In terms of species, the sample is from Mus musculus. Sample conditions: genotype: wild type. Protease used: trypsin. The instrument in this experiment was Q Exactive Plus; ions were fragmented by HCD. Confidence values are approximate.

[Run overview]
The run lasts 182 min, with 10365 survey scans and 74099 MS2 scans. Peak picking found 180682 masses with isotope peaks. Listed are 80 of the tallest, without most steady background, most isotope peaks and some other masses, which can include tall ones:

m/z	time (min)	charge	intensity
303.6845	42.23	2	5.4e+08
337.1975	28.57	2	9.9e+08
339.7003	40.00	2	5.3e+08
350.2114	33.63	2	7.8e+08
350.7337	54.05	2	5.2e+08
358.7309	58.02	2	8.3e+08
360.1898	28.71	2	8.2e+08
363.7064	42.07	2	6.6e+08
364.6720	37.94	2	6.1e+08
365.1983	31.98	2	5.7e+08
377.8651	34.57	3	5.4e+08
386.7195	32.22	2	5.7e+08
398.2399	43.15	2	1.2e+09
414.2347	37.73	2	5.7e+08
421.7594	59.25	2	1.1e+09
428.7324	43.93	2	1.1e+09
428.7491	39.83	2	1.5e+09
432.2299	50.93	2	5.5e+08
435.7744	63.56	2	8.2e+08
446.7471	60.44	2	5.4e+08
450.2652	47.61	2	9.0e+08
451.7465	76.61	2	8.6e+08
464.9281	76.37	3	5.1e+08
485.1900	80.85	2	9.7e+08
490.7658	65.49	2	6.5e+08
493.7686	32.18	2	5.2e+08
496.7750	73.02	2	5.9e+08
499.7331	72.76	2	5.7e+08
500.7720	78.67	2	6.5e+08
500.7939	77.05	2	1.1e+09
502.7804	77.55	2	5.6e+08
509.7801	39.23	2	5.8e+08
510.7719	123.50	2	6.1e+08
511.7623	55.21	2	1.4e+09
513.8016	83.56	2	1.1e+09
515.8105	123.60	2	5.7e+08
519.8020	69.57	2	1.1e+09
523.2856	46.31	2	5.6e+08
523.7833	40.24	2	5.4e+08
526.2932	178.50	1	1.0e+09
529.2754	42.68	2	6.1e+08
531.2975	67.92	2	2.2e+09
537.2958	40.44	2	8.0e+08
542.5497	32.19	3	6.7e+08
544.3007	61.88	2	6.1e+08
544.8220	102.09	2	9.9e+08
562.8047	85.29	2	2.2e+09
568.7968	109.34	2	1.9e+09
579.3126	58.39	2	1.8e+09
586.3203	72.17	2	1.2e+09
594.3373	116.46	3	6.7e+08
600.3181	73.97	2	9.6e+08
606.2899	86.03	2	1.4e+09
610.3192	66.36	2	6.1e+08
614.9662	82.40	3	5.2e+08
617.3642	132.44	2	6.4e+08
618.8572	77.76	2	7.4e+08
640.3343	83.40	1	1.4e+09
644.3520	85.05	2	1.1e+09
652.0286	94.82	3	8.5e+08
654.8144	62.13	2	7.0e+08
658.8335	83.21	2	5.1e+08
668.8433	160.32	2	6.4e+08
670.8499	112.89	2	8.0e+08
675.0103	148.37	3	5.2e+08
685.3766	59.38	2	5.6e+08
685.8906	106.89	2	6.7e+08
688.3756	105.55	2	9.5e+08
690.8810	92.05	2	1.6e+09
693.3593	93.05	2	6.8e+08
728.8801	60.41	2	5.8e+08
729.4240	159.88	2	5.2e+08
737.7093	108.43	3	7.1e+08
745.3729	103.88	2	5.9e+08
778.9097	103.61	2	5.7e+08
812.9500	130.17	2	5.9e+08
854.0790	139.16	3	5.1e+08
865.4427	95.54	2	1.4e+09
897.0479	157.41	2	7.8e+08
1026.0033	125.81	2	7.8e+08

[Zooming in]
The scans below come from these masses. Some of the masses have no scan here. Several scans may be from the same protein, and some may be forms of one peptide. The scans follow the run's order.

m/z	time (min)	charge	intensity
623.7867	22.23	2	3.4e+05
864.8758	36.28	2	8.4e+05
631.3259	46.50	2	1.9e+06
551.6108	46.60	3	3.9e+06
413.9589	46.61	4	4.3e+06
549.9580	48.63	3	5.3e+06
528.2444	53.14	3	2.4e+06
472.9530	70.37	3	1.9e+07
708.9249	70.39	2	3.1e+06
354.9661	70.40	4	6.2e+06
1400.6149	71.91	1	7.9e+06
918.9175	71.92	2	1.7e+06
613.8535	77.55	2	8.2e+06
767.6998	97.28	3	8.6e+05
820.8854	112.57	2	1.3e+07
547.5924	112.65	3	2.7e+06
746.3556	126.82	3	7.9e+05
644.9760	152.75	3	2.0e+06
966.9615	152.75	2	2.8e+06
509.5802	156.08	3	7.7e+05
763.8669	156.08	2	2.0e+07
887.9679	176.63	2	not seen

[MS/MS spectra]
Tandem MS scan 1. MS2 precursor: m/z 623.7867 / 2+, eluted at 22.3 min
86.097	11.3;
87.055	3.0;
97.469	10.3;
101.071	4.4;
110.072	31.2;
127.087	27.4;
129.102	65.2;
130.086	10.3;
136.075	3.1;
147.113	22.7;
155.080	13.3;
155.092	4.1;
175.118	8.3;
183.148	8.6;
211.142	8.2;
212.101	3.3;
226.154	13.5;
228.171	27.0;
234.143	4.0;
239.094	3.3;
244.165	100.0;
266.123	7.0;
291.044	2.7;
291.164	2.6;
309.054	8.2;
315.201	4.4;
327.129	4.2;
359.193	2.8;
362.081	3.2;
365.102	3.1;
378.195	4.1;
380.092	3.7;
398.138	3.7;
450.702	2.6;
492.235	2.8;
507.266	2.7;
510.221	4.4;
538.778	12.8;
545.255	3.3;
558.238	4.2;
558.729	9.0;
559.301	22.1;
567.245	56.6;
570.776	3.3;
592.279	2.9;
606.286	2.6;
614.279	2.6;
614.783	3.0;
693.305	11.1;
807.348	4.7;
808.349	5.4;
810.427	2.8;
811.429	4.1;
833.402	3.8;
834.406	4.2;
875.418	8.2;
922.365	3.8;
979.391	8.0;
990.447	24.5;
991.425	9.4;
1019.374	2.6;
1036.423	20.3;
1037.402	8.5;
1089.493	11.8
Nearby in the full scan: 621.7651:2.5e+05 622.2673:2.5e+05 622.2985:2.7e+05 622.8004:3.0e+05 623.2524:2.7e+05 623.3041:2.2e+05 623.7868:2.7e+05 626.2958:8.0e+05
Plausible peptides:
* LPGGN(deam)NSNNSGSK - 0.65
* LPGGNN(deam)SNNSGSK - 0.30
Protein: Catenin delta-2 (Ctnnd2, O35927)
Peak labels (top candidate): y(1)-H2O at 129.102 | y(12)++ at 567.245 | y(1) at 147.113 | y(11) at 1036.423 | immonium L/I at 86.097 | y(7) at 693.305 | y(1)-NH3 at 130.086 | y(12)-NH3++ at 558.729 | a(2) at 183.148 | b(2) at 211.142 | y(10) at 979.391 | y(8) at 807.348 | int. PGGN(deam) at 327.129 | y(12)-H2O++ at 558.238 | y(4) at 378.195 | y(2) at 234.143 | y(9) at 922.365 | int. PGG at 212.101 | immonium N at 87.055 | parent-H2O++ at 614.783 | y(5) at 492.235 | y(3) at 291.164 | y(6) at 606.286

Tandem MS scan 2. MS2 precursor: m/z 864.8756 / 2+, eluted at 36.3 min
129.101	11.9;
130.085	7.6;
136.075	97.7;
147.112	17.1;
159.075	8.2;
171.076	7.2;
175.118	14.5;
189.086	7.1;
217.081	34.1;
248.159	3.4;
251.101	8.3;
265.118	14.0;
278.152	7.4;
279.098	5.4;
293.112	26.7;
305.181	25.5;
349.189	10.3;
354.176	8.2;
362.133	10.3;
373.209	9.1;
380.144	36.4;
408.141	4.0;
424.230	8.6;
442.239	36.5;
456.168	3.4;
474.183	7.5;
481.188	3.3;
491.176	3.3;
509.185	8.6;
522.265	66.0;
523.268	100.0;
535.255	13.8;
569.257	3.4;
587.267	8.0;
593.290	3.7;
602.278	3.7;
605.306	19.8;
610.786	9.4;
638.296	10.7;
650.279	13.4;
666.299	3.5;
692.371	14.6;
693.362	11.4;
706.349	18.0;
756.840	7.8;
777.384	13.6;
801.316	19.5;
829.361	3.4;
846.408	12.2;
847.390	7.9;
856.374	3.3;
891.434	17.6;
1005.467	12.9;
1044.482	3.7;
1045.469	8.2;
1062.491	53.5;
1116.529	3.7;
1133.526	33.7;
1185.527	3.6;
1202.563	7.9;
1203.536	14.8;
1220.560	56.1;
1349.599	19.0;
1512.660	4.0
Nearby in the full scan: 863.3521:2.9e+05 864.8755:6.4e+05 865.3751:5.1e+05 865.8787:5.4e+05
Plausible peptides:
* TDYESAGNNATYHGTK - 0.99
Protein: Catenin delta-2 (Ctnnd2, O35927)
Peak labels: immonium Y at 136.075 | y(12) at 1220.560 | y(10) at 1062.491 | y(4) at 442.239 | b(3) at 380.144 | b(2) at 217.081 | y(11) at 1133.526 | int. YE at 293.112 | y(3) at 305.181 | y(5) at 605.306 | y(13) at 1349.599 | y(6) at 706.349 | y(8) at 891.434 | y(1) at 147.112 | y(12)-NH3 at 1203.536 | int. TY at 265.118 | y(7) at 777.384 | y(9) at 1005.467 | y(1)-H2O at 129.101 | b(3)-H2O at 362.133 | y(12)++ at 610.786 | y(4)-H2O at 424.230 | b(4) at 509.185 | int. DY-CO at 251.101 | int. SA at 159.075 | y(10)-NH3 at 1045.469 | y(14)++ at 756.840 | y(1)-NH3 at 130.085 | a(2) at 189.086 | int. DY at 279.098 | y(14) at 1512.660 | int. DYE at 408.141 | y(10)-H2O at 1044.482 | y(13)-H2O++ at 666.299 | y(2) at 248.159 | b(4)-H2O at 491.176 | a(4) at 481.188

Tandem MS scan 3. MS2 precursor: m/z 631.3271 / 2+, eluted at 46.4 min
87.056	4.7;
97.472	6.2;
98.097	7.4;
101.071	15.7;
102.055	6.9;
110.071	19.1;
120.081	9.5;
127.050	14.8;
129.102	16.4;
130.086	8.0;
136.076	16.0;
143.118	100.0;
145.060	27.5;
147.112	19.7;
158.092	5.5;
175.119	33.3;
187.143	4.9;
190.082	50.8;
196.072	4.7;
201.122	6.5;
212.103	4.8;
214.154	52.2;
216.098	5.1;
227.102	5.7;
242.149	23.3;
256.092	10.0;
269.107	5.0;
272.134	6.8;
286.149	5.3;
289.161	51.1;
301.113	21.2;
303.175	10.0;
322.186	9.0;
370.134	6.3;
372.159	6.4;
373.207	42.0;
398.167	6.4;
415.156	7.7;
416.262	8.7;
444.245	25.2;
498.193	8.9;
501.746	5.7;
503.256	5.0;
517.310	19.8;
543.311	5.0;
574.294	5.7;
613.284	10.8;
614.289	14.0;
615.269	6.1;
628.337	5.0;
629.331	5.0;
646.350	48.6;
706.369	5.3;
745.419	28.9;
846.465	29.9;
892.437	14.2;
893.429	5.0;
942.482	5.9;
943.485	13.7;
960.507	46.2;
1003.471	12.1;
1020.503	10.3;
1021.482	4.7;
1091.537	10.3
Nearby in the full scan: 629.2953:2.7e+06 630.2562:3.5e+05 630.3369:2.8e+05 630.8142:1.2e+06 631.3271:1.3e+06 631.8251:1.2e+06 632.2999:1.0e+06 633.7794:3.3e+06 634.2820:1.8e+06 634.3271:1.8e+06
Plausible peptides:
* (cam)-LAQGEYVAPEK - 0.85
Protein: Long-chain-fatty-acid--CoA ligase 6 (Acsl6, Q91WC3)
Peak labels: a(1) at 143.118 | a(2) at 214.154 | y(3) at 373.207 | y(4) at 444.245 | b(2) at 242.149 | y(1) at 147.112 | y(1)-H2O at 129.102 | immonium Y at 136.076 | immonium Q at 101.071 | y(8) at 892.437 | y(9)-NH3 at 1003.471 | y(9) at 1020.503 | y(10) at 1091.537 | y(1)-NH3 at 130.086 | immonium E at 102.055 | y(9)-H2O++ at 501.746 | y(6) at 706.369 | y(5) at 543.311

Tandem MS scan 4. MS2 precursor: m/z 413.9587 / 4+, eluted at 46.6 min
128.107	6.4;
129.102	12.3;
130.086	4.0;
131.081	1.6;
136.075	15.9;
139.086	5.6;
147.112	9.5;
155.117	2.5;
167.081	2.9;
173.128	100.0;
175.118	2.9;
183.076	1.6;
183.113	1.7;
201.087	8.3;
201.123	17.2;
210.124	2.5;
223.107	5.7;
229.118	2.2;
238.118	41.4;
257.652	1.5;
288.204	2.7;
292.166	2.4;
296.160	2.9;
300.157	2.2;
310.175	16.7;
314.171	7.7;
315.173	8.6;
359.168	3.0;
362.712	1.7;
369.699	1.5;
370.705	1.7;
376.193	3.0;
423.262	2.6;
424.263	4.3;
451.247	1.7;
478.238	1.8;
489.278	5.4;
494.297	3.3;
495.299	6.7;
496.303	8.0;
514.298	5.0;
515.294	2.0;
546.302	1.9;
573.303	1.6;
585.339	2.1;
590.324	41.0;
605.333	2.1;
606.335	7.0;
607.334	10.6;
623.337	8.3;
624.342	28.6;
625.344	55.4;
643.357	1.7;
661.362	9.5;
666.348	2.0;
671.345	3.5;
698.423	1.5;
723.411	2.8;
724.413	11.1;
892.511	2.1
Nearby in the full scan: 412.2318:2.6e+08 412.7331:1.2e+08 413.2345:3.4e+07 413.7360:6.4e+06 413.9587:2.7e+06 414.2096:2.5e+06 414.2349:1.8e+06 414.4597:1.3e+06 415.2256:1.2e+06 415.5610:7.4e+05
Plausible peptides:
* ASYSSQHGHLAPELR - 0.90
Protein: Catenin delta-2 (Ctnnd2, O35927)
Peak labels: immonium Y at 136.075 | y(4) at 514.298 | y(1) at 175.118 | y(2) at 288.204 | y(8) at 892.511 | y(5) at 585.339 | y(12)++ at 666.348 | a(2) at 131.081 | y(6) at 698.423 | y(4)++ at 257.652

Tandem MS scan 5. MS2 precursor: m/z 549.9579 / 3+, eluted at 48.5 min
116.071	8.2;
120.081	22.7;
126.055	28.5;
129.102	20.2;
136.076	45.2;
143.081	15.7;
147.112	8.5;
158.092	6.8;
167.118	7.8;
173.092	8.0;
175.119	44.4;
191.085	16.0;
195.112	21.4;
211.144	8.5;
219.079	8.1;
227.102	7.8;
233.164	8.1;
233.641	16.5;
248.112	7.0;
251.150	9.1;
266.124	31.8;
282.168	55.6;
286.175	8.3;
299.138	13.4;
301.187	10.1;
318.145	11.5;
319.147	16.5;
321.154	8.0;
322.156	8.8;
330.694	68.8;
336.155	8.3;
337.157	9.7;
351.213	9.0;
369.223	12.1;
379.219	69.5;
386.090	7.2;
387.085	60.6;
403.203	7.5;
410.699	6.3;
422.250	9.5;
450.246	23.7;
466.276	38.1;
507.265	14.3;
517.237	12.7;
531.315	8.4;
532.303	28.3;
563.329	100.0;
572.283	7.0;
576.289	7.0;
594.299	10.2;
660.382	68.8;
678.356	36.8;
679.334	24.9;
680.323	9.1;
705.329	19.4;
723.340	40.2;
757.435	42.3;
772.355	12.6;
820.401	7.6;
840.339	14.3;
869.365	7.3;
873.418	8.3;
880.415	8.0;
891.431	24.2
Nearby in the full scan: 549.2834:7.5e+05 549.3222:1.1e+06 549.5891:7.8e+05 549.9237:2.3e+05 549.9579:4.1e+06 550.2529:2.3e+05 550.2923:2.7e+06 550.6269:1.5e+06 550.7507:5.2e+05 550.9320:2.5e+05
Plausible peptides:
* AGHLAGSEPAPPPPPPR - 0.99
Protein: Catenin delta-2 (Ctnnd2, O35927)
Peak labels: y(5) at 563.329 | y(7)++ at 379.219 | y(6)++ at 330.694 | y(6) at 660.382 | y(5)++ at 282.168 | y(1) at 175.119 | y(7) at 757.435 | b(8) at 723.340 | y(4) at 466.276 | b(3) at 266.124 | b(10) at 891.431 | b(5) at 450.246 | int. PP at 195.112 | b(8)-H2O at 705.329 | y(4)++ at 233.641 | b(6) at 507.265 | y(3) at 369.223 | b(7) at 594.299 | a(5) at 422.250 | int. HL at 251.150 | y(3)-H2O at 351.213 | b(10)-H2O at 873.418 | int. PP-CO at 167.118 | int. EP at 227.102 | b(9) at 820.401 | b(7)-H2O at 576.289 | b(3)-H2O at 248.112 | y(1)-NH3 at 158.092 | b(9)++ at 410.699

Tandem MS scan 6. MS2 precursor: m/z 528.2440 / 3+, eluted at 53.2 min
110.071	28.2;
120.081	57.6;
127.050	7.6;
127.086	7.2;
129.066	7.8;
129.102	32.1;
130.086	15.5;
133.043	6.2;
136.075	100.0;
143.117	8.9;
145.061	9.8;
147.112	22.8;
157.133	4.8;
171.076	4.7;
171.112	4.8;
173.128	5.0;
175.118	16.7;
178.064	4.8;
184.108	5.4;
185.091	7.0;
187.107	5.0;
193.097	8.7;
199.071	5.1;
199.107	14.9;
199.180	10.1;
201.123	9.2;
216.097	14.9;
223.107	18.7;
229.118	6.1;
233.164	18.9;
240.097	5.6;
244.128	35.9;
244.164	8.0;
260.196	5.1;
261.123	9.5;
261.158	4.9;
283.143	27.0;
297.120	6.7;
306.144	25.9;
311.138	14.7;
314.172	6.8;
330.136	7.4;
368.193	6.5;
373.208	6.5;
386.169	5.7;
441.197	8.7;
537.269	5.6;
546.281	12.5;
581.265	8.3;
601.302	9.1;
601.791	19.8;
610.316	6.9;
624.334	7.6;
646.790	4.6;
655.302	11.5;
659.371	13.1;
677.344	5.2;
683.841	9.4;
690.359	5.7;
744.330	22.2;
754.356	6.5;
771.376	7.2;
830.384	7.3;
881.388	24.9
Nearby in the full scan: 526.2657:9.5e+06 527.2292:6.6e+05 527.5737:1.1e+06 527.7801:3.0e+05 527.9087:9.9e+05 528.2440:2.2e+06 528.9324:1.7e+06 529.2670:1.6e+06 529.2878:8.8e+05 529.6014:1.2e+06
Plausible peptides:
* DVTRETHYENYR - 0.70
Protein: Septin-4 (Septin4, P28661), if the peptide is right
Peak labels: immonium Y at 136.075 | immonium H at 110.071 | y(6) at 881.388 | y(5) at 744.330 | y(1) at 175.118 | y(6)++ at 441.197 | y(4) at 581.265 | a(2) at 187.107

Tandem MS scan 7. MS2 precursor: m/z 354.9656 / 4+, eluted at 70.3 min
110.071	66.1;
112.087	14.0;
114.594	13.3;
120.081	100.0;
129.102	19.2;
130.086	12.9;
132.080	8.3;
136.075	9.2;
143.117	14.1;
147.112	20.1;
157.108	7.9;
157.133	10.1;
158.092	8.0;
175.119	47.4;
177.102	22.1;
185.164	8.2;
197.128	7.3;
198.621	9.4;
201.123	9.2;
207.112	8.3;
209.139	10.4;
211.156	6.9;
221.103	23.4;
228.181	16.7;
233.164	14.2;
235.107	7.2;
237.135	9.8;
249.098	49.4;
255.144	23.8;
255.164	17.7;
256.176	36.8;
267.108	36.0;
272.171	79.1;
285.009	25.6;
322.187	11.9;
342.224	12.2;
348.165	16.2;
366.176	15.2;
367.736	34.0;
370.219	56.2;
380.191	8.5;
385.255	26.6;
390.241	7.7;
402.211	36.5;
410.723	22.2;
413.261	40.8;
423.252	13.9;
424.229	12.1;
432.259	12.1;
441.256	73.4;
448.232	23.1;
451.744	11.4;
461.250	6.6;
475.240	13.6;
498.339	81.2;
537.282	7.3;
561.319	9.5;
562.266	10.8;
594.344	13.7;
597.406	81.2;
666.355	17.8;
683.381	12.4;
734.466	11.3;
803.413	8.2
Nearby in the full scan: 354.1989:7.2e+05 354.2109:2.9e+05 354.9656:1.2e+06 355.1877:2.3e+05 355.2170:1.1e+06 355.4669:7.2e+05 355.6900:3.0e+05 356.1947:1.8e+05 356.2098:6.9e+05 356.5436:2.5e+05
Plausible peptides:
* RVNAIEHVIIPR - 0.99
Protein: V-type proton ATPase subunit D (Atp6v1d, P57746)
Peak labels: b(2)-NH3++ at 120.081 | y(4) at 498.339 | y(5) at 597.406 | y(2) at 272.171 | b(4) at 441.256 | immonium H at 110.071 | b(3) at 370.219 | int. EH-H2O at 249.098 | y(1) at 175.119 | a(4) at 413.261 | b(2) at 256.176 | b(7)-NH3++ at 402.211 | int. EH at 267.108 | y(6)++ at 367.736 | y(3) at 385.255 | y(2)-NH3 at 255.144 | b(7)++ at 410.723 | b(3)-NH3++ at 177.102 | b(6)-NH3 at 666.355 | a(2) at 228.181 | int. EHV-H2O at 348.165 | int. EHV at 366.176 | immonium R-NH3 at 112.087 | b(6) at 683.381 | a(3) at 342.224 | y(7)++ at 432.259 | b(4)-NH3 at 424.229 | b(8)-NH3++ at 451.744 | y(6) at 734.466 | int. HV-CO at 209.139 | int. HV at 237.135 | int. IEH at 380.191 | b(7)-NH3 at 803.413 | y(1)-NH3 at 158.092 | y(1)-H2O at 157.108

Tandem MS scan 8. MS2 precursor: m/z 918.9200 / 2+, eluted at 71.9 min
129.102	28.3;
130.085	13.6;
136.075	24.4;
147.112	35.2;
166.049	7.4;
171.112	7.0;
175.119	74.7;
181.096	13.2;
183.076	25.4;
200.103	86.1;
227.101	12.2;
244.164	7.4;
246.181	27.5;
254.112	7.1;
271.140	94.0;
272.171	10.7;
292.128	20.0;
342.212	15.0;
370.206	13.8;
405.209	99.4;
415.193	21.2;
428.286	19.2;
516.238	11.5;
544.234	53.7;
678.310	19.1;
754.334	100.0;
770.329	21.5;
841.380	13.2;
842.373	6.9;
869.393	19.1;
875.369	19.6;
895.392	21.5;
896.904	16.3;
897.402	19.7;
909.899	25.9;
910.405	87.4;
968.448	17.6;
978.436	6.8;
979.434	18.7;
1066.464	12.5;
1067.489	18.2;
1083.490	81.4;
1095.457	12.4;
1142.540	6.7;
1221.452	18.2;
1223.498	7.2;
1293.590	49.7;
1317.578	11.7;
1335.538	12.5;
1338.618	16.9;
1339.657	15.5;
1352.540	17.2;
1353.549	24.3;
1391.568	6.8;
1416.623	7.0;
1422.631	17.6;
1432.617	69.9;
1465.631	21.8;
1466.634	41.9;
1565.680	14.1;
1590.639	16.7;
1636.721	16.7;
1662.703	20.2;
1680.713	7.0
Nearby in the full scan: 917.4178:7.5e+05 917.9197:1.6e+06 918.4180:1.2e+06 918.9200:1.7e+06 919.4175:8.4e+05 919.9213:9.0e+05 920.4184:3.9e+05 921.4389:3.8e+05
Plausible peptides:
* REEEPEVVDSFDTER - 0.99
Protein: Large ribosomal subunit protein mL55 (Mrpl55, Q9CZ83)
Peak labels: y(6) at 754.334 | y(3) at 405.209 | parent-NH3++ at 910.405 | b(9) at 1083.490 | y(1) at 175.119 | b(12) at 1432.617 | b(4) at 544.234 | y(11) at 1293.590 | parent-H2O++ at 909.899 | b(6) at 770.329 | b(3) at 415.193 | b(14) at 1662.703 | b(7) at 869.393 | y(9) at 1067.489 | y(12) at 1422.631 | b(9)-NH3 at 1066.464 | int. EP at 227.101 | b(11) at 1317.578 | a(4) at 516.238 | y(14) at 1680.713

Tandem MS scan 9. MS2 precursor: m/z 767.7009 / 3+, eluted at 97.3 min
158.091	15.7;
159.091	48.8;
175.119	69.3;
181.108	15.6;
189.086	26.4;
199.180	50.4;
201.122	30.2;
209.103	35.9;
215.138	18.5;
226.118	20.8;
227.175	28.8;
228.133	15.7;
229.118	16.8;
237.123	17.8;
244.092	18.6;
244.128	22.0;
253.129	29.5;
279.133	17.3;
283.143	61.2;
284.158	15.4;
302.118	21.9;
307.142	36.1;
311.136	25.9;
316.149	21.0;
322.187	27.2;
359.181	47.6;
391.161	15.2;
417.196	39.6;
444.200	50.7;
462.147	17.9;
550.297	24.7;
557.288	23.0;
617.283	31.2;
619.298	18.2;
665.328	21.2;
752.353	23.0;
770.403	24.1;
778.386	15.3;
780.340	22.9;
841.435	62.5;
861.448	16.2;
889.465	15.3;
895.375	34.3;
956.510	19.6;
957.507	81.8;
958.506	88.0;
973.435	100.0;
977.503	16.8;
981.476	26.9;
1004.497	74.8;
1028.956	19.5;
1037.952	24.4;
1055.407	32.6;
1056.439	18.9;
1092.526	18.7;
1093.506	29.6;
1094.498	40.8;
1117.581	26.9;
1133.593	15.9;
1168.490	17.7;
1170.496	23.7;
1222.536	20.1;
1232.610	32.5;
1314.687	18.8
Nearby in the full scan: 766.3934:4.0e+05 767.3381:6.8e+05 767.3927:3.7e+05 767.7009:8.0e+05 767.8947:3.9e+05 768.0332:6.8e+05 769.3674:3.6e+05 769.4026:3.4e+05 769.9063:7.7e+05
Plausible peptides:
* ILEPRPQSPDLC(cam)DDDVEFR - 0.99
Protein: Septin-4 (Septin4, P28661)
Peak labels: y(16)++ at 973.435 | y(1) at 175.119 | a(2) at 199.180 | y(18)++ at 1094.498 | y(7) at 895.375 | y(8) at 1055.407 | b(2) at 227.175 | y(2) at 322.187 | y(4) at 550.297 | y(17)++ at 1037.952 | y(5) at 665.328 | y(3)++ at 226.118 | y(17)-H2O++ at 1028.956 | y(9) at 1168.490 | b(10) at 1133.593 | y(1)-NH3 at 158.091

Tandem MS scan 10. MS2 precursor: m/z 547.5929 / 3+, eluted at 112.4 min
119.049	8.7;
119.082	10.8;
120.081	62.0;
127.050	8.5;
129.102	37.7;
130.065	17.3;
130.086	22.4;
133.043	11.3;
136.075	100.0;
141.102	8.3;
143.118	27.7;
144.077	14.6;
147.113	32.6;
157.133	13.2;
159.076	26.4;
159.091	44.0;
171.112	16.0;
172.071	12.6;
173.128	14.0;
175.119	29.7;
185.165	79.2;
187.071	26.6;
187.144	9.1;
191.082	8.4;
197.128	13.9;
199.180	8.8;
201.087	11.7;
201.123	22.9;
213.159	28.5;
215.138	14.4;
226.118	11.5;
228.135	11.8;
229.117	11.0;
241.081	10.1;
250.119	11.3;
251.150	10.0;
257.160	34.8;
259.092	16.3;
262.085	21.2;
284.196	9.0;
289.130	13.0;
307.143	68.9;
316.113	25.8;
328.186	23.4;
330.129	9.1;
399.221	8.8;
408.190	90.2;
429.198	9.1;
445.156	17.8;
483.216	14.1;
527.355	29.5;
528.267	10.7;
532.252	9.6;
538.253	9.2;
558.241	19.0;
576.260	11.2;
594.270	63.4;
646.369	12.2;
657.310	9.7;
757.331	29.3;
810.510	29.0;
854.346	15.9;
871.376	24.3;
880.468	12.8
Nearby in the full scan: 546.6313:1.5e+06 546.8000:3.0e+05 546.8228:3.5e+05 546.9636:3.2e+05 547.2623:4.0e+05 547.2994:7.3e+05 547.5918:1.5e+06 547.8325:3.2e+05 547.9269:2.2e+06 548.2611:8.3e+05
Plausible peptides:
* LVDAEELNYWTC(cam)K - 0.99
Protein: Long-chain-fatty-acid--CoA ligase 6 (Acsl6, Q91WC3)
Peak labels: immonium Y at 136.075 | y(3) at 408.190 | a(2) at 185.165 | y(2) at 307.143 | y(4) at 594.270 | immonium W at 159.091 | y(1)-H2O at 129.102 | y(1) at 147.113 | y(5) at 757.331 | b(2) at 213.159 | int. DA at 187.071 | int. DA-CO at 159.076 | int. DAE at 316.113 | y(6) at 871.376 | b(3) at 328.186 | y(1)-NH3 at 130.086 | int. TC(cam) at 262.085 | int. DAEE at 445.156 | int. EE at 259.092 | y(6)-NH3 at 854.346 | y(2)-H2O at 289.130 | int. LN at 228.135 | int. AE at 201.087 | immonium C(cam) at 133.043 | y(4)-H2O at 576.260 | b(5) at 528.267 | int. EE-H2O at 241.081 | b(6) at 657.310 | int. AEE at 330.129 | b(4) at 399.221

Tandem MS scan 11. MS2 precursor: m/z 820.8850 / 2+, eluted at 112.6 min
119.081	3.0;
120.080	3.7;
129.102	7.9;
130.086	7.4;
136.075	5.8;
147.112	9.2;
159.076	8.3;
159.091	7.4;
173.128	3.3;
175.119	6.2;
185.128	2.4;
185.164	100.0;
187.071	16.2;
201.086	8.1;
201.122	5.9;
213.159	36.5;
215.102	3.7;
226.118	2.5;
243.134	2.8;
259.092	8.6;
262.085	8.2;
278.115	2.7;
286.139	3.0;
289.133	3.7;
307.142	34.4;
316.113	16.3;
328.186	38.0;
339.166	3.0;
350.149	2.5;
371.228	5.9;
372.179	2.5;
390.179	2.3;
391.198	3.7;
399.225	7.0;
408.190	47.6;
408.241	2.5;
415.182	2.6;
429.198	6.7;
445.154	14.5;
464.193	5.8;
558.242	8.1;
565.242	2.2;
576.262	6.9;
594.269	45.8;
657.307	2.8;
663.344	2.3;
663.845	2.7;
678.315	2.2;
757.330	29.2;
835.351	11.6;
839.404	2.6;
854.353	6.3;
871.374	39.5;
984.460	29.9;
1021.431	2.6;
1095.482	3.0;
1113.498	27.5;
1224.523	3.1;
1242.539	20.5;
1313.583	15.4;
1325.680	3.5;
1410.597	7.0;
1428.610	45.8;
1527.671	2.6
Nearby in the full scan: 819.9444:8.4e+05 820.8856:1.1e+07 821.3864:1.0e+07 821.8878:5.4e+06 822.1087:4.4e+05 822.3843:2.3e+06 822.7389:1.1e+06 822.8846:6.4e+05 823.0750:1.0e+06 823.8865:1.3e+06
Same neutral mass as scan 10, at another charge and at about the same time. Shared peaks include that scan's b(4), b(6), y(1), y(2), y(3), y(4), y(5) and y(6).
Plausible peptides:
* LVDAEELNYWTC(cam)K - 0.99
Protein: Long-chain-fatty-acid--CoA ligase 6 (Acsl6, Q91WC3)
Peak labels: a(2) at 185.164 | y(3) at 408.190 | y(4) at 594.269 | y(11) at 1428.610 | y(6) at 871.374 | b(3) at 328.186 | b(2) at 213.159 | y(2) at 307.142 | y(7) at 984.460 | y(5) at 757.330 | y(8) at 1113.498 | y(9) at 1242.539 | int. DAE at 316.113 | int. DA at 187.071 | y(10) at 1313.583 | int. DAEE at 445.154 | y(1) at 147.112 | int. EE at 259.092 | int. DA-CO at 159.076 | int. TC(cam) at 262.085 | int. AE at 201.086 | y(1)-H2O at 129.102 | immonium W at 159.091 | y(1)-NH3 at 130.086 | y(11)-H2O at 1410.597 | b(4) at 399.225 | y(4)-H2O at 576.262 | y(6)-NH3 at 854.353 | a(4) at 371.228 | immonium Y at 136.075 | int. NYW at 464.193 | y(2)-H2O at 289.133 | int. VD at 215.102 | int. LNY at 391.198 | y(9)-H2O at 1224.523 | int. VDA at 286.139 | y(8)-H2O at 1095.482 | b(6) at 657.307 | int. EL at 243.134 | int. NY at 278.115 | int. VDAE at 415.182 | y(12) at 1527.671 | int. YW at 350.149 | y(3)-H2O at 390.179 | int. NYWT at 565.242

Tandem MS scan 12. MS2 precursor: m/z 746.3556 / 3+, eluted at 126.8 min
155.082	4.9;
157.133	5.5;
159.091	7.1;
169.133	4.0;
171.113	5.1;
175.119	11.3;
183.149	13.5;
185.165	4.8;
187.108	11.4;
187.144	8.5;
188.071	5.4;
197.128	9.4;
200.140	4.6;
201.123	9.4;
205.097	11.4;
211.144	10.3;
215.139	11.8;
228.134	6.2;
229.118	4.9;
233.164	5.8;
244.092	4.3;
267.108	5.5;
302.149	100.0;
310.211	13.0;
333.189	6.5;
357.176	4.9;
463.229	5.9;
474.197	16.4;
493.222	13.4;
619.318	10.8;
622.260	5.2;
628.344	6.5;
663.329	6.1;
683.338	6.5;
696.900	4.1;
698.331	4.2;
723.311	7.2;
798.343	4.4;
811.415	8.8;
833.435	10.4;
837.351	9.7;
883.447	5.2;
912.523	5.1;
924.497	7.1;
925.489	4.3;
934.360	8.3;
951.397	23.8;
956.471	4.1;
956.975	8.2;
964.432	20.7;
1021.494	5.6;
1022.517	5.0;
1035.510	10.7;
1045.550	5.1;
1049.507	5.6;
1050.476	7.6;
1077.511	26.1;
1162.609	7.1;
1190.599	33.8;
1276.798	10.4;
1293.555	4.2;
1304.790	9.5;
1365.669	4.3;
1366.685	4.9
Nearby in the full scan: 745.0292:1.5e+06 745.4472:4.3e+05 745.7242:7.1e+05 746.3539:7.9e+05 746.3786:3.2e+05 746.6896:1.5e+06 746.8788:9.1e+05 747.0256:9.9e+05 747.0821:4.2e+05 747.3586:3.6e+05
Plausible peptides:
* LTIVDTPGFGDAVNNTEC(cam)WK - 0.90
Protein: Septin-4 (Septin4, P28661)
Peak labels: int. PGF at 302.149 | y(7) at 951.397 | int. PGFGD at 474.197 | y(3) at 493.222 | b(3)-H2O at 310.211 | b(2) at 215.139 | y(6) at 837.351 | b(2)-H2O at 197.128 | a(2) at 187.144 | y(7)-NH3 at 934.360 | y(8) at 1050.476 | y(5) at 723.311 | immonium W at 159.091 | y(2) at 333.189 | y(4) at 622.260 | int. GDA at 244.092 | y(11) at 1293.555

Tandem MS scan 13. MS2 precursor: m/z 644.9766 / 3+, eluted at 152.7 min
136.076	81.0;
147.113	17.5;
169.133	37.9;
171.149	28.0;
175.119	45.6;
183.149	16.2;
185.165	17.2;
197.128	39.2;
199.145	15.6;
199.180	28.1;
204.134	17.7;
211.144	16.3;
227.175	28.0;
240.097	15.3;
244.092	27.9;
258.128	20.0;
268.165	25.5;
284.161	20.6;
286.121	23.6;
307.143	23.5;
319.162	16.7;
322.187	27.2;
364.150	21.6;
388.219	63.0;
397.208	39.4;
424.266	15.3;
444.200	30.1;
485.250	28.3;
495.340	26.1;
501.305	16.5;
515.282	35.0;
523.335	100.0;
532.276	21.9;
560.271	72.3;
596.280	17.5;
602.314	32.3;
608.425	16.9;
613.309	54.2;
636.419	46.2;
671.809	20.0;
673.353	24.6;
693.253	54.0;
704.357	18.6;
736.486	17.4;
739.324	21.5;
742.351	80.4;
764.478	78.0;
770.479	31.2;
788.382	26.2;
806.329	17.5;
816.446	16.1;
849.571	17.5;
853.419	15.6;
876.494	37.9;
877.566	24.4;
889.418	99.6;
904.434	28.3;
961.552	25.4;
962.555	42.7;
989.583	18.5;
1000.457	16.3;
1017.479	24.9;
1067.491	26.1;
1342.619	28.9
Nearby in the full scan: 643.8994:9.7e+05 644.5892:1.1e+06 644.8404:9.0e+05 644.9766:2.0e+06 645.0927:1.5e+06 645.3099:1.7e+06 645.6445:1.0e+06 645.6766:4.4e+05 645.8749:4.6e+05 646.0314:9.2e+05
Plausible peptides:
* PVAEYIDQQFEQYFR - 0.99
Protein: Septin-4 (Septin4, P28661)
Peak labels: y(6) at 889.418 | immonium Y at 136.076 | y(5) at 742.351 | b(5) at 560.271 | y(4) at 613.309 | y(1) at 175.119 | b(4) at 397.208 | b(2) at 197.128 | a(2) at 169.133 | y(3) at 485.250 | y(2) at 322.187 | b(7) at 788.382 | b(3) at 268.165 | y(7) at 1017.479 | b(6) at 673.353 | a(5) at 532.276 | int. AEY at 364.150 | y(4)-NH3 at 596.280 | y(7)-NH3 at 1000.457

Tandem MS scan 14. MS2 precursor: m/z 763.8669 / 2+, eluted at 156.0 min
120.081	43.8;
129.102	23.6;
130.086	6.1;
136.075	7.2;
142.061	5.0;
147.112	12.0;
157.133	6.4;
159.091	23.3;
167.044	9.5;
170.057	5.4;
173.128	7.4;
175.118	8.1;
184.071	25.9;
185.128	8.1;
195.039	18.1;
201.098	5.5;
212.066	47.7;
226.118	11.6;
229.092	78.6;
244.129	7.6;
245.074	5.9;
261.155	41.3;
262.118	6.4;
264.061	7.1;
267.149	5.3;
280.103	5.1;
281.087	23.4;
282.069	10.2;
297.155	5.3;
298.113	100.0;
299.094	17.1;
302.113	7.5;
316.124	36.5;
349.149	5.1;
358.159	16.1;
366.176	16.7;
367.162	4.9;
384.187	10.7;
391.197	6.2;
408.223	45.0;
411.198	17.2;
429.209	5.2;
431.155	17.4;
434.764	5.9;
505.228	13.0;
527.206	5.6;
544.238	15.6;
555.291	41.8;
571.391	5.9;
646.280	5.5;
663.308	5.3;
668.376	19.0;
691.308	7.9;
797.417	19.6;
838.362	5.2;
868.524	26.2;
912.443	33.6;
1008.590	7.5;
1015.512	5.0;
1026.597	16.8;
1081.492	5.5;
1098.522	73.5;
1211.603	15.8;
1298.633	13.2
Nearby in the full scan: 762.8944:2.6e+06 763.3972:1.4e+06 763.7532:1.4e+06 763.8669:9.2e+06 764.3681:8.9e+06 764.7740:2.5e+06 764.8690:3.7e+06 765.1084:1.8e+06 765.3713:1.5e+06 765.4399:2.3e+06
Plausible peptides:
* NNSIWDELFFNK - 0.99
Protein: Long-chain-fatty-acid--CoA ligase 6 (Acsl6, Q91WC3)
Peak labels: b(3)-H2O at 298.113 | b(2) at 229.092 | y(8) at 1098.522 | b(2)-NH3 at 212.066 | y(3) at 408.223 | immonium F at 120.081 | y(4) at 555.291 | y(2) at 261.155 | b(3) at 316.124 | y(7) at 912.443 | y(1)-H2O at 129.102 | immonium W at 159.091 | y(6) at 797.417 | y(5) at 668.376 | int. WDE at 431.155 | b(4)-H2O at 411.198 | int. DEL at 358.159 | y(9) at 1211.603 | int. IWDE at 544.238 | y(10) at 1298.633 | int. DELF at 505.228 | y(1) at 147.112 | y(2)-NH3 at 244.129 | int. WD at 302.113 | int. FN at 262.118 | y(3)-NH3 at 391.197 | y(1)-NH3 at 130.086 | int. DE at 245.074 | y(8)-NH3 at 1081.492 | a(2) at 201.098 | b(4) at 429.209

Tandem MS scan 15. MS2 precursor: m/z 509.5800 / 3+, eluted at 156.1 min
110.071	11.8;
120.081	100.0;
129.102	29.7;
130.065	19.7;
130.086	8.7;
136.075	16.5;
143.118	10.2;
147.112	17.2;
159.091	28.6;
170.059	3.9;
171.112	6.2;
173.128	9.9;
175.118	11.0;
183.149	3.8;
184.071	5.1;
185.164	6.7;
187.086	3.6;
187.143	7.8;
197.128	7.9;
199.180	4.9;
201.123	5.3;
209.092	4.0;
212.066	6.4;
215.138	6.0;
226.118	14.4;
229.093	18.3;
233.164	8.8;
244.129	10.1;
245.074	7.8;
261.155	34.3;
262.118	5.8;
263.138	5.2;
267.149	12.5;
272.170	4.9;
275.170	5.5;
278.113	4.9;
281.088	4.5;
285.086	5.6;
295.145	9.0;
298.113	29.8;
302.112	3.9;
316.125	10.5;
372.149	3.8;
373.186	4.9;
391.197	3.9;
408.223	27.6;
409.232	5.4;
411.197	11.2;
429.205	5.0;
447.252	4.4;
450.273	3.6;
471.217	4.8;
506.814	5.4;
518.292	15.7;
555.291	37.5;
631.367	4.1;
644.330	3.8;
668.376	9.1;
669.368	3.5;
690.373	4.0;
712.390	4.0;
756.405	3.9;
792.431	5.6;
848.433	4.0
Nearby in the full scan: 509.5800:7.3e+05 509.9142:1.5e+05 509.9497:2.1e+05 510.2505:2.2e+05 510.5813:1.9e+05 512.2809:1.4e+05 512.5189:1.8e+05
The same neutral mass as scan 14, in a different charge state and at about the same time. Shared peaks include that scan's b(2), b(3), b(4), y(1), y(2), y(3), y(4) and y(5).
Plausible peptides:
* NNSIWDELFFNK - 0.99
Protein: Long-chain-fatty-acid--CoA ligase 6 (Acsl6, Q91WC3)
Peak labels: immonium F at 120.081 | y(4) at 555.291 | y(2) at 261.155 | b(3)-H2O at 298.113 | y(1)-H2O at 129.102 | immonium W at 159.091 | y(3) at 408.223 | b(2) at 229.093 | y(1) at 147.112 | int. FF-CO at 267.149 | b(4)-H2O at 411.197 | b(3) at 316.125 | y(2)-NH3 at 244.129 | int. SI-CO at 173.128 | y(5) at 668.376 | int. FF at 295.145 | y(1)-NH3 at 130.086 | b(2)-NH3 at 212.066 | int. FN at 262.118 | int. SI at 201.123 | b(4) at 429.205 | y(3)-NH3 at 391.197 | int. WD at 302.112

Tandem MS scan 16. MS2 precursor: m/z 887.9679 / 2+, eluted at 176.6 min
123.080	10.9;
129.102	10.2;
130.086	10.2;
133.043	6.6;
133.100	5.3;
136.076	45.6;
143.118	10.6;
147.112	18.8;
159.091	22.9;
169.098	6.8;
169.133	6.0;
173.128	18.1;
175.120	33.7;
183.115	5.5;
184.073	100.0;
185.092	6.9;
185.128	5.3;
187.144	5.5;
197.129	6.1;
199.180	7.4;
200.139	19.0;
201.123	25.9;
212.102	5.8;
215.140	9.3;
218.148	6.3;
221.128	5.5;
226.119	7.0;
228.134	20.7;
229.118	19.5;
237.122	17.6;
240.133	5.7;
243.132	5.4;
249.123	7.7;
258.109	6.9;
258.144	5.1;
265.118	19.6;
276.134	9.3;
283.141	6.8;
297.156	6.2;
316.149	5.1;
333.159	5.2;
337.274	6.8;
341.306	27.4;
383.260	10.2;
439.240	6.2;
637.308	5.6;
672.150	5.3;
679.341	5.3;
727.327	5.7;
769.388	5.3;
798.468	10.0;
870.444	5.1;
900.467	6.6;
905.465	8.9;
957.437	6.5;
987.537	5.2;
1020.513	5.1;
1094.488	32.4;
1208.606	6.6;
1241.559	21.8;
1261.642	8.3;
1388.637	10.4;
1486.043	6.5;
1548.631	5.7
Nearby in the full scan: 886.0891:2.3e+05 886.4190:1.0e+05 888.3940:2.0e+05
Plausible peptides: no confident match

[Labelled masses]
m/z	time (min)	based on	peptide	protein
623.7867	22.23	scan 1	LPGGN(deam)NSNNSGSK (site uncertain)	Ctnnd2
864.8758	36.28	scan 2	TDYESAGNNATYHGTK	Ctnnd2
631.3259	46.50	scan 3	(cam)-LAQGEYVAPEK	Acsl6
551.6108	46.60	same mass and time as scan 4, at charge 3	ASYSSQHGHLAPELR	Ctnnd2
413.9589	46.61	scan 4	ASYSSQHGHLAPELR	Ctnnd2
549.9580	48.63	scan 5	AGHLAGSEPAPPPPPPR	Ctnnd2
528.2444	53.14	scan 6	DVTRETHYENYR (uncertain)	Septin4, if the peptide is right
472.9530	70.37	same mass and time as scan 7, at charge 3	RVNAIEHVIIPR	Atp6v1d
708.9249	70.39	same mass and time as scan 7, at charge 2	RVNAIEHVIIPR	Atp6v1d
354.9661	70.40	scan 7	RVNAIEHVIIPR	Atp6v1d
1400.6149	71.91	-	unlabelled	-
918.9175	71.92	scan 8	REEEPEVVDSFDTER	Mrpl55
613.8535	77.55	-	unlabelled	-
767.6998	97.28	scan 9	ILEPRPQSPDLC(cam)DDDVEFR	Septin4
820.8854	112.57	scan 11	LVDAEELNYWTC(cam)K	Acsl6
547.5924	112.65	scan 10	LVDAEELNYWTC(cam)K	Acsl6
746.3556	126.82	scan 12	LTIVDTPGFGDAVNNTEC(cam)WK	Septin4
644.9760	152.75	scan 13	PVAEYIDQQFEQYFR	Septin4
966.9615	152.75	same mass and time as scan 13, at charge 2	PVAEYIDQQFEQYFR	Septin4
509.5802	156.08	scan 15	NNSIWDELFFNK	Acsl6
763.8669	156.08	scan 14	NNSIWDELFFNK	Acsl6
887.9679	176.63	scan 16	unlabelled	-

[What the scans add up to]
- Scans 1, 2, 4 and 5: 4 peptides of Catenin delta-2 (Ctnnd2, O35927). These scans cover residues 210-226, 394-408, 963-975 and 1110-1125 of its 1247 residues.
- Scans 3, 10, 11, 14 and 15: 3 peptides of Long-chain-fatty-acid--CoA ligase 6 (Acsl6, Q91WC3). These scans cover residues 408-419, 491-503 and 562-572 of its 697 residues.
- Scans 9, 12 and 13: 3 peptides of Septin-4 (Septin4, P28661). These scans cover residues 61-79 and 204-238 of its 478 residues. Scan 6 may belong here too.